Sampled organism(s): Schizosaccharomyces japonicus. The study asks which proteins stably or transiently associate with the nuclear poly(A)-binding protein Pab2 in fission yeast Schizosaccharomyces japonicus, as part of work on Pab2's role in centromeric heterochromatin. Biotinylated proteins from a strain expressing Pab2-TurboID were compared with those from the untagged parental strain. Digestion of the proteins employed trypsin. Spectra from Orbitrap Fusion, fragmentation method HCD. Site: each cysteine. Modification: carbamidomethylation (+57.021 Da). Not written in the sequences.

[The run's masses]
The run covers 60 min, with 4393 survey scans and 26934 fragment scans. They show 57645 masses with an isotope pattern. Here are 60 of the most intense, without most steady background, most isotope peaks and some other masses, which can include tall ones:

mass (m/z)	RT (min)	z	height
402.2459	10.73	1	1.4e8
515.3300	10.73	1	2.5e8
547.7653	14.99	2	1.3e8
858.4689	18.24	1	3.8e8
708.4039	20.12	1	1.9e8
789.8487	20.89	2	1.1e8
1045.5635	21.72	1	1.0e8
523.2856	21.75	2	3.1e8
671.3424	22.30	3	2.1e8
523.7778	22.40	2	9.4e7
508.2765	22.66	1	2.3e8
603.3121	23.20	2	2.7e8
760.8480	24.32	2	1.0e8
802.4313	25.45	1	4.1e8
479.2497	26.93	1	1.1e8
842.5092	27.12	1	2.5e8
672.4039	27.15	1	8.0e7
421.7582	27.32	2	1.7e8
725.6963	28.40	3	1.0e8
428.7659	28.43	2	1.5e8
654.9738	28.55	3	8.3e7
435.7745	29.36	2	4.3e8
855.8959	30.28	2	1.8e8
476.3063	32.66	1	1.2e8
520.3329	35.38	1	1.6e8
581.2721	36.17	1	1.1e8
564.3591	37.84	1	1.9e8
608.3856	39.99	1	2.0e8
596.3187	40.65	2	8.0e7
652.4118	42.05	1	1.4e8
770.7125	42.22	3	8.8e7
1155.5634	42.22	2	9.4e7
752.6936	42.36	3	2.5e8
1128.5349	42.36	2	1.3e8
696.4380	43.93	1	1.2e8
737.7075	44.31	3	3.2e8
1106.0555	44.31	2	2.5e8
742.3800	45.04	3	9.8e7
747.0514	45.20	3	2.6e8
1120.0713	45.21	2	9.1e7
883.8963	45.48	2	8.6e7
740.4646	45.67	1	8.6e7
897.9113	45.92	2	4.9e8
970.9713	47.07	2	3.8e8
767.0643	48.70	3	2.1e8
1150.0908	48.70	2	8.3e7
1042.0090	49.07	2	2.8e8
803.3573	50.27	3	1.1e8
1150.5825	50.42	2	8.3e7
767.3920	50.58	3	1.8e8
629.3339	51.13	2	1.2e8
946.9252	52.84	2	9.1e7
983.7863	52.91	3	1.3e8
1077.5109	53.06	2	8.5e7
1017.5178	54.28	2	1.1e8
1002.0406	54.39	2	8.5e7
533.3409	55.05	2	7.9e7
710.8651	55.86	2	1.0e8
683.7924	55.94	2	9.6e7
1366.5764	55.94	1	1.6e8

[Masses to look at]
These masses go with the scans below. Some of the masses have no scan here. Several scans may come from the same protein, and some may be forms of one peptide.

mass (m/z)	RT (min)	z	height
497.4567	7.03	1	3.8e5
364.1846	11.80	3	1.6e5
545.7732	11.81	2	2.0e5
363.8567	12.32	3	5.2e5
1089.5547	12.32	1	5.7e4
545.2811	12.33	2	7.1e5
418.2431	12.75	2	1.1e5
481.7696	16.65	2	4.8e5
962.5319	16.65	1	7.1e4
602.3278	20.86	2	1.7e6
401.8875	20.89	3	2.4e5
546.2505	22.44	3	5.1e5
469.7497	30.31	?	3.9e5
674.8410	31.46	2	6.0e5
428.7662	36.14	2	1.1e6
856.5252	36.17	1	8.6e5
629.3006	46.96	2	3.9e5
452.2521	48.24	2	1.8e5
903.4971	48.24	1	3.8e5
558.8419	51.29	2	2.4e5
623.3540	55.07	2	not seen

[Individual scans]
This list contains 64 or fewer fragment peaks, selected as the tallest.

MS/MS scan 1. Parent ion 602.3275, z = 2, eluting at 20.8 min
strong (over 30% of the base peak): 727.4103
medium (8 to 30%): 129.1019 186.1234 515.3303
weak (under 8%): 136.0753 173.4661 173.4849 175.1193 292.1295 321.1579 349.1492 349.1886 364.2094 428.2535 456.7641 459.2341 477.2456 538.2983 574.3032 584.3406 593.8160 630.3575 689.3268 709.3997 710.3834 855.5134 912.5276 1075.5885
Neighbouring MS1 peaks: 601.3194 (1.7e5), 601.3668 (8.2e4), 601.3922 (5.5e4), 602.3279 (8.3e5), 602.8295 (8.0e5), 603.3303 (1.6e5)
What each peak is:
* 175.1193 = y1 +R
* 515.3303 = y5
* 630.3575 = y6 +N[Deamidated]
* 727.4103 = y7 +P
* 364.2094 = y7++
* 855.5134 = y8 +K
* 428.2535 = y8++
* 912.5276 = y9 +G
* 456.7641 = y9++
* 1075.5885 = y10 +Y
* 538.2983 = y10++
* 292.1295 = b3 +GAY
* 349.1492 = b4 +G
* 477.2456 = b5 +K
* 574.3032 = b6 +P
* 689.3268 = b7 +N[Deamidated]
* 710.3834 = y7-NH3
* 459.2341 = b5-H2O
* 321.1579 = a4
* 593.8160 = p-NH3++
* 186.1234 = GK internal
* 349.1886 = YGK internal
* 136.0753 = immonium Y
First choice: GAYGKPN[Deamidated]GLVAR, probability 99%
Protein: 60S ribosomal protein L10 (rpl10, B6K648)

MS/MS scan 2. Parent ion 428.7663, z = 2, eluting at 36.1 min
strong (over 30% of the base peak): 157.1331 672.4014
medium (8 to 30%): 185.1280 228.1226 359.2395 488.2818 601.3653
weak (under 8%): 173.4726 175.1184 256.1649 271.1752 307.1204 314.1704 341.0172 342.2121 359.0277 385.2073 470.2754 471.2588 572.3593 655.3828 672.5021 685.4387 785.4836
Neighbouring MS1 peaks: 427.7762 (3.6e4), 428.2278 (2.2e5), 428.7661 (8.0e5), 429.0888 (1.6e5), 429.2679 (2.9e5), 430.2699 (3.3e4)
What each peak is:
* 175.1184 = y1 +R
* 359.2395 = y3 +AL
* 488.2818 = y4 +E
* 601.3653 = y5 +I
* 672.4014 = y6 +A
* 785.4836 = y7 +I
* 185.1280 = b2 +AI
* 256.1649 = b3 +A
* 271.1752 = y2-NH3
* 342.2121 = y3-NH3
* 470.2754 = y4-H2O
* 471.2588 = y4-NH3
* 157.1331 = a2
* 314.1704 = AIE internal
* 385.2073 = AIEA internal
First choice: AIAIEALR, probability 99%
Protein: 60S ribosomal protein L10 (rpl10, B6K648)

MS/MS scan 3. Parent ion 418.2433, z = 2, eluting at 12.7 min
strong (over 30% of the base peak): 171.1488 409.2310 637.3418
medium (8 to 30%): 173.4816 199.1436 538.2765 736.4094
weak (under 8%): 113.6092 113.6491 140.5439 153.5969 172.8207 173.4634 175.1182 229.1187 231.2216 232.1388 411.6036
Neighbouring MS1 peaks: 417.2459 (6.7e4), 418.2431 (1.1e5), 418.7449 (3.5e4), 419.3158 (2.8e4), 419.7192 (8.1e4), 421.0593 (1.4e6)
What each peak is:
* 175.1182 = y1 +R
* 409.2310 = y3 +PH
* 538.2765 = y4 +E
* 637.3418 = y5 +V
* 736.4094 = y6 +V
* 199.1436 = b2 +VV
* 171.1488 = a2
* 229.1187 = VE internal
First choice: VVVEPHR, probability 99%
Protein: rRNA 2'-O-methyltransferase fibrillarin (fib1, B6JX17)

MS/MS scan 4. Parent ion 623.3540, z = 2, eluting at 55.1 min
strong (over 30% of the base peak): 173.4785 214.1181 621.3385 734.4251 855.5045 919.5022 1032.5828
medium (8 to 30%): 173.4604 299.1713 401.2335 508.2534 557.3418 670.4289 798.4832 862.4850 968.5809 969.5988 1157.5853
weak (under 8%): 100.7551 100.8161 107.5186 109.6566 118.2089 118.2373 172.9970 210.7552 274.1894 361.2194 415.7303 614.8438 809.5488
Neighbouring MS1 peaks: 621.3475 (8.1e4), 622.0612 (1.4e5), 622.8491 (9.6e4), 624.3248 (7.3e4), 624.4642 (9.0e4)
What each peak is:
* 274.1894 = y2 +VR
* 361.2194 = y3 +S
* 508.2534 = y4 +M[Oxidation]
* 621.3385 = y5 +L
* 734.4251 = y6 +I
* 862.4850 = y7 +Q
* 919.5022 = y8 +G
* 1032.5828 = y9 +I
* 214.1181 = b2 +VN
* 557.3418 = y5-CH4SO
* 670.4289 = y6-CH4SO
* 798.4832 = y7-CH4SO
* 855.5045 = y8-CH4SO
* 614.8438 = p-NH3++
* 299.1713 = IGQ internal
First choice: VNIGQILM[Oxidation]SVR, probability 99%
Protein: 60S ribosomal protein L10 (rpl10, B6K648)

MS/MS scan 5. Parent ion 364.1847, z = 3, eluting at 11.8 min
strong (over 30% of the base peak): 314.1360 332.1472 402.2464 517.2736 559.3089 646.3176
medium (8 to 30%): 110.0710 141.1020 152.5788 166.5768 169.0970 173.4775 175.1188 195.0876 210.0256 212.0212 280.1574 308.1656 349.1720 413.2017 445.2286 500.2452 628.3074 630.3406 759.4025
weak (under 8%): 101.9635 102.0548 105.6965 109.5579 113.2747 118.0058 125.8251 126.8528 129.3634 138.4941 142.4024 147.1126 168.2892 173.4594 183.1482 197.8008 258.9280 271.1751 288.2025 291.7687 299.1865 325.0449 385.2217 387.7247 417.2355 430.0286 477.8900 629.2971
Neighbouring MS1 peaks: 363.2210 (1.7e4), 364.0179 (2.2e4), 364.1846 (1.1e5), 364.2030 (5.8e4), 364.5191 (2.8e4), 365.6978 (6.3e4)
What each peak is:
* 175.1188 = y1 +R
* 288.2025 = y2 +L
* 402.2464 = y3 +N
* 517.2736 = y4 +N[Deamidated]
* 646.3176 = y5 +E
* 759.4025 = y6 +I
* 195.0876 = b2 +HG
* 332.1472 = b3 +H
* 166.5768 = b3++
* 445.2286 = b4 +I
* 271.1751 = y2-NH3
* 385.2217 = y3-NH3
* 500.2452 = y4-NH3
* 628.3074 = y5-H2O
* 314.1360 = b3-H2O
* 417.2355 = a4
* 102.0548 = immonium E
* 110.0710 = immonium H
First choice: HGHIEN[Deamidated]NLR, probability 99%
Protein: 60S ribosomal protein L10 (rpl10, B6K648)

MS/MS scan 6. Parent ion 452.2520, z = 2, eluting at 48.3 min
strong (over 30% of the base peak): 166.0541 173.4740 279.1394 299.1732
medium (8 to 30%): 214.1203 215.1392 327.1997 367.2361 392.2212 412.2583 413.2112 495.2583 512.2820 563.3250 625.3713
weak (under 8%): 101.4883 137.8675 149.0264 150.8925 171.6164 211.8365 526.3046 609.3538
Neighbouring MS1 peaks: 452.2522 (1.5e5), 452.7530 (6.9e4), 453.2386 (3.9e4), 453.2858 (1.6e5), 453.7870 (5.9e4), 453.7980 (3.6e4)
Against scan 4, the neutral mass is about 342.20 Da lighter. Shared peaks include scan 4's b2. Shifted by that mass: that scan's y4 to 166.0541 (y1 here), y5 to 279.1394 (y2 here), y6 to 392.2212 (y3 here).
What each peak is:
* 166.0541 = y1 +M[Oxidation]
* 279.1394 = y2 +L
* 392.2212 = y3 +I
* 214.1203 = b2 +VN
* 327.1997 = b3 +I
* 512.2820 = b5 +GQ
* 625.3713 = b6 +I
* 215.1392 = y2-CH4SO
* 495.2583 = b5-NH3
* 299.1732 = IGQ internal
* 412.2583 = IGQI internal
First choice: VNIGQILM[Oxidation], probability 99%
Protein: 60S ribosomal protein L10 (rpl10, B6K648)

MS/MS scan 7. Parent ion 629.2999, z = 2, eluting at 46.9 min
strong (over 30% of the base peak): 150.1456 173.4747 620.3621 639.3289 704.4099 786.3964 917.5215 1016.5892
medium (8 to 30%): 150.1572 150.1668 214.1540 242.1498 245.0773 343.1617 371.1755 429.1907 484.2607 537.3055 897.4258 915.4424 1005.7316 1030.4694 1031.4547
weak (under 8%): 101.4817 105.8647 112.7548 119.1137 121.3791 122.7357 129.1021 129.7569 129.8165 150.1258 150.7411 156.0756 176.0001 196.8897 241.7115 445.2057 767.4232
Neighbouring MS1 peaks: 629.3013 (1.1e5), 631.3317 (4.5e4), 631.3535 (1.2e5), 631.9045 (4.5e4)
What each peak is:
* 156.0756 = y1 +H
* 429.1907 = y3 +CI
* 639.3289 = y5 +PL
* 786.3964 = y6 +F
* 915.4424 = y7 +E
* 1030.4694 = y8 +D
* 343.1617 = b4
* 897.4258 = y7-H2O
* 371.1755 = PLC internal
* 484.2607 = PLCI internal
First choice: AGVDEFPLCIH, probability 99%
Protein: 60S ribosomal protein L10 (rpl10, B6K648)

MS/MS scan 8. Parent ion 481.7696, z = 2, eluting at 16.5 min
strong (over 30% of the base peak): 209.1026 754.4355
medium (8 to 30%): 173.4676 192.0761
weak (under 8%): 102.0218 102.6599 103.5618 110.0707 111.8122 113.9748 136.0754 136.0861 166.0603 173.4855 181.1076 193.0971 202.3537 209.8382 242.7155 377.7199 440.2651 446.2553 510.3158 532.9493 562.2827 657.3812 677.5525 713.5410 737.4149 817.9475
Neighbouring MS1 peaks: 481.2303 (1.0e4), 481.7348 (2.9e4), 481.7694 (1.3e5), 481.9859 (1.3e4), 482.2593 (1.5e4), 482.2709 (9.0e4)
What each peak is:
* 510.3158 = y4
* 657.3812 = y5 +F
* 754.4355 = y6 +P
* 377.7199 = y6++
* 446.2553 = y7++ +H
* 209.1026 = b2 +AH
* 737.4149 = y6-NH3
* 181.1076 = a2
* 110.0707 = immonium H
First choice: AHPFHVVR, probability 99%
Protein: 60S ribosomal protein L10 (rpl10, B6K648)

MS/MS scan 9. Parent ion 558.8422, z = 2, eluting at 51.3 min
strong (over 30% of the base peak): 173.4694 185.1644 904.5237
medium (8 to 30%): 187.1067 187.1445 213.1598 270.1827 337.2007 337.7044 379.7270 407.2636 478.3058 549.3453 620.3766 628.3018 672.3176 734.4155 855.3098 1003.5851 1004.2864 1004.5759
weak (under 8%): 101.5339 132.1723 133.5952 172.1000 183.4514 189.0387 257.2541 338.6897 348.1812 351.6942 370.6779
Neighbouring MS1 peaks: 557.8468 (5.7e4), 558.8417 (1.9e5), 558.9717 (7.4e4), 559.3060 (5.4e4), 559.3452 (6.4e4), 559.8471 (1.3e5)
What each peak is:
* 407.2636 = y3 +FLK
* 478.3058 = y4 +A
* 549.3453 = y5 +A
* 620.3766 = y6 +A
* 734.4155 = y7 +N
* 904.5237 = y9 +GL
* 1003.5851 = y10 +V
* 213.1598 = b2 +IV
* 270.1827 = b3 +G
* 185.1644 = a2
First choice: IVGLNAAAFLK, probability 99%
Protein: rRNA 2'-O-methyltransferase fibrillarin (fib1, B6JX17)

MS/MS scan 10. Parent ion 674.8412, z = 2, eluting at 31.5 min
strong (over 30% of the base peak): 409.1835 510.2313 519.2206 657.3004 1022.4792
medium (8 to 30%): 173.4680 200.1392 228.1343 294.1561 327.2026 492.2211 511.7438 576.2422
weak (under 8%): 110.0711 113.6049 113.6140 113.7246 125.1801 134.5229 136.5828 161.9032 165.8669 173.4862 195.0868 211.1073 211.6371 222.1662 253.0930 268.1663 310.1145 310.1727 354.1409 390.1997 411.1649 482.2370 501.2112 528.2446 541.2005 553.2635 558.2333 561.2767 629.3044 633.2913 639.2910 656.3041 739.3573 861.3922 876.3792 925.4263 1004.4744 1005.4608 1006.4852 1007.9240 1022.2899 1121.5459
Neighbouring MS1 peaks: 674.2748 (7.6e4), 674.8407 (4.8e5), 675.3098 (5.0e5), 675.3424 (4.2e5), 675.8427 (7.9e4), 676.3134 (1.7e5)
What each peak is:
* 390.1997 = y3 +NEK
* 553.2635 = y4 +Y
* 739.3573 = y6 +SV
* 925.4263 = y8 +GE
* 1022.4792 = y9 +P
* 511.7438 = y9++
* 1121.5459 = y10 +V
* 561.2767 = y10++
* 228.1343 = b2 +NL
* 327.2026 = b3 +V
* 1004.4744 = y9-H2O
* 1005.4608 = y9-NH3
* 211.1073 = b2-NH3
* 310.1727 = b3-NH3
* 200.1392 = a2
* 633.2913 = PGESVY internal
First choice: NLVPGESVYNEK, probability 99%
Protein: rRNA 2'-O-methyltransferase fibrillarin (fib1, B6JX17)

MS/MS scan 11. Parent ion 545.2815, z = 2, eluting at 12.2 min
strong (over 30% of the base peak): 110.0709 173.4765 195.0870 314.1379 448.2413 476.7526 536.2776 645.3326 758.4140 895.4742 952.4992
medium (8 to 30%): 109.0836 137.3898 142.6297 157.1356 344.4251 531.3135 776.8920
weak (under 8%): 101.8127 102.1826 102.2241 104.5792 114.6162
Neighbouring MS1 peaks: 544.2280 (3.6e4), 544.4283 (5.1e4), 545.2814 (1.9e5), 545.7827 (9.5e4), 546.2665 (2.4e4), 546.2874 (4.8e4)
Against scan 5, this peptide measures about 0.98 Da lighter. The peaks in common include scan 5's b2. Shifted by that mass: scan 5's y5 to 645.3326, y6 to 758.4140.
What each peak is:
* 645.3326 = y5
* 758.4140 = y6 +I
* 895.4742 = y7 +H
* 448.2413 = y7++
* 952.4992 = y8 +G
* 476.7526 = y8++
* 195.0870 = b2 +HG
* 314.1379 = b3-H2O
* 536.2776 = p-H2O++
* 110.0709 = immonium H
First choice: HGHIENNLR, probability 99%
Protein: 60S ribosomal protein L10 (rpl10, B6K648)

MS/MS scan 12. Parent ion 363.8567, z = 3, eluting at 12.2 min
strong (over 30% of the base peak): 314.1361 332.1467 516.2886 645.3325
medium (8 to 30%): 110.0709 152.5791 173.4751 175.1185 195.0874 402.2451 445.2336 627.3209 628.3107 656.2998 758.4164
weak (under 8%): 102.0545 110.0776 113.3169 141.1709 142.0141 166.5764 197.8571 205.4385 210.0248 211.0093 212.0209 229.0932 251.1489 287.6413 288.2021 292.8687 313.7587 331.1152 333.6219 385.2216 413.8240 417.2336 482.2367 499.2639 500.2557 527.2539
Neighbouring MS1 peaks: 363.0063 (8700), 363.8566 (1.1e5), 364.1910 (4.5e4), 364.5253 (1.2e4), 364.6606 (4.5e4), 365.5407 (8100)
The same neutral mass as scan 11, at another charge and at about the same time. Shared peaks include that scan's b2, y5 and y6.
What each peak is:
* 175.1185 = y1 +R
* 288.2021 = y2 +L
* 402.2451 = y3 +N
* 516.2886 = y4 +N
* 645.3325 = y5 +E
* 758.4164 = y6 +I
* 195.0874 = b2 +HG
* 332.1467 = b3 +H
* 166.5764 = b3++
* 445.2336 = b4 +I
* 287.6413 = b5++ +E
* 385.2216 = y3-NH3
* 499.2639 = y4-NH3
* 627.3209 = y5-H2O
* 628.3107 = y5-NH3
* 314.1361 = b3-H2O
* 417.2336 = a4
* 229.0932 = NN internal
* 251.1489 = HI internal
* 102.0545 = immonium E
* 110.0709 = immonium H
First choice: HGHIENNLR, probability 99%
Protein: 60S ribosomal protein L10 (rpl10, B6K648)

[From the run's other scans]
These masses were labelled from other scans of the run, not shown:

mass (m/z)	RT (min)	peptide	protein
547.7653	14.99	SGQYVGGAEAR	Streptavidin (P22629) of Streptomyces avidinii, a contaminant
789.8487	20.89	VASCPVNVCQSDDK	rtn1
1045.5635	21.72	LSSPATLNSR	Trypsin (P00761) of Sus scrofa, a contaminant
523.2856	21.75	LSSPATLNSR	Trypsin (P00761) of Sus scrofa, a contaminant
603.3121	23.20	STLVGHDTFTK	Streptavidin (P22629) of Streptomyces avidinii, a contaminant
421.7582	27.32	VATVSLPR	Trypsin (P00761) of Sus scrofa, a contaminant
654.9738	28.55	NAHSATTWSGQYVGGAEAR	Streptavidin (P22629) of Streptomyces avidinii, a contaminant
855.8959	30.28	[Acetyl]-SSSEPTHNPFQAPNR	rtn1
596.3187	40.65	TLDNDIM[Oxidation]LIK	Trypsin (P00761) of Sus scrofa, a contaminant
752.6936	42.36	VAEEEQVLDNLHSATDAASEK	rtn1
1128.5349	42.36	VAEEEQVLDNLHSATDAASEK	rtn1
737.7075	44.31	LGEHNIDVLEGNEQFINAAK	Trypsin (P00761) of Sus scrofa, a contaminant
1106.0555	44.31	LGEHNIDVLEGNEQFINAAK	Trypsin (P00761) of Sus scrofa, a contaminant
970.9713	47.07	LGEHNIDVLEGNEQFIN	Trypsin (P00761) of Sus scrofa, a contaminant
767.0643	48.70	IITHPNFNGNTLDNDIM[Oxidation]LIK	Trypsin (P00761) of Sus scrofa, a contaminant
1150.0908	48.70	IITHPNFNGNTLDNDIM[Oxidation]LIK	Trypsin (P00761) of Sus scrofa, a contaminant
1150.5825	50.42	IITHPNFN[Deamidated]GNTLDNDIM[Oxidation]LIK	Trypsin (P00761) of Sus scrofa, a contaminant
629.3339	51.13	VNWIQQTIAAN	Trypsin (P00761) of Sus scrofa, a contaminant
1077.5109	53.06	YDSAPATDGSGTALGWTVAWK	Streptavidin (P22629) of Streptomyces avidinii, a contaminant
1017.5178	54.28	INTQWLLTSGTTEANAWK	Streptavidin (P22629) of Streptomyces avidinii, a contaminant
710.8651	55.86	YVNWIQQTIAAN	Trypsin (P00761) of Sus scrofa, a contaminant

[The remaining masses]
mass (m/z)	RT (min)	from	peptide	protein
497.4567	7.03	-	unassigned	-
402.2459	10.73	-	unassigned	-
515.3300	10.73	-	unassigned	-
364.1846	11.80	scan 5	HGHIEN[Deamidated]NLR	rpl10
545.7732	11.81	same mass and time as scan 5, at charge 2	HGHIEN[Deamidated]NLR	rpl10
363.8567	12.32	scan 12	HGHIENNLR	rpl10
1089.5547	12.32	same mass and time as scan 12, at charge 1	HGHIENNLR	rpl10
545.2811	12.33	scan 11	HGHIENNLR	rpl10
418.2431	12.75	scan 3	VVVEPHR	fib1
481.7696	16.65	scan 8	AHPFHVVR	rpl10
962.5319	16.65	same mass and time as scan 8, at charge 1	AHPFHVVR	rpl10
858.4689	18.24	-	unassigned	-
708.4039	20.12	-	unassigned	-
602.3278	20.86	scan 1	GAYGKPN[Deamidated]GLVAR	rpl10
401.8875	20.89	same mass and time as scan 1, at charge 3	GAYGKPN[Deamidated]GLVAR	rpl10
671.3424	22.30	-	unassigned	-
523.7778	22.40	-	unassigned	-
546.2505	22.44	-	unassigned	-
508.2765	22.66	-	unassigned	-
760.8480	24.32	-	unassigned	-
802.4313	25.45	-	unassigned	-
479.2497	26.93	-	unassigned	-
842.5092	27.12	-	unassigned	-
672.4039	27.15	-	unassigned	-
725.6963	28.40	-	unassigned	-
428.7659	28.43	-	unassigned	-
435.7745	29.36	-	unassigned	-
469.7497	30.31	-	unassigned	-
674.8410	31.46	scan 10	NLVPGESVYNEK	fib1
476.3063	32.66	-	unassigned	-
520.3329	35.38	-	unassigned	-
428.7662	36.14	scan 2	AIAIEALR	rpl10
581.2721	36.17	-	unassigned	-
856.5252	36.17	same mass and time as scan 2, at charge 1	AIAIEALR	rpl10
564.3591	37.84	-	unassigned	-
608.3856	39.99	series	likely a PEG-type polymer or detergent, one of a series with steps of C2H4O	-
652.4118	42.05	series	likely a PEG-type polymer or detergent, one of a series with steps of C2H4O	-
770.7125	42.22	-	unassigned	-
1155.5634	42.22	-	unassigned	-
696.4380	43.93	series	likely a PEG-type polymer or detergent, one of a series with steps of C2H4O	-
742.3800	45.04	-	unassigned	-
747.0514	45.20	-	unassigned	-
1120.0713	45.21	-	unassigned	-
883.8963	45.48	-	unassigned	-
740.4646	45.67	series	likely a PEG-type polymer or detergent, one of a series with steps of C2H4O	-
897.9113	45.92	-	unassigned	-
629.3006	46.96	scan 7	AGVDEFPLCIH	rpl10
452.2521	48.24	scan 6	VNIGQILM[Oxidation]	rpl10
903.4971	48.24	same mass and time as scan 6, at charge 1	VNIGQILM[Oxidation]	rpl10
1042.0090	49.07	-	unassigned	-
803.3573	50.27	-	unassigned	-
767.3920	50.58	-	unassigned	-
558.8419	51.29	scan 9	IVGLNAAAFLK	fib1
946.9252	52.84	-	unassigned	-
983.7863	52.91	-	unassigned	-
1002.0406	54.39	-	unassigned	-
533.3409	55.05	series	likely a PEG-type polymer or detergent, one of a series with steps of C2H4O	-
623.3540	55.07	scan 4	VNIGQILM[Oxidation]SVR	rpl10
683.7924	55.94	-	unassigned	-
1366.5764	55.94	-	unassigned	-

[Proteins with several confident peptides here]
- Scans 1, 2, 4, 5, 6, 7, 8, 11 and 12: 7 peptides of 60S ribosomal protein L10 (rpl10, B6K648). These scans cover residues 41-51, 91-98, 117-139, 146-153 and 203-211 of its 220 residues.
- Scans 3, 9 and 10: 3 peptides of rRNA 2'-O-methyltransferase fibrillarin (fib1, B6JX17). These scans cover residues 67-73, 91-102 and 227-237 of its 299 residues.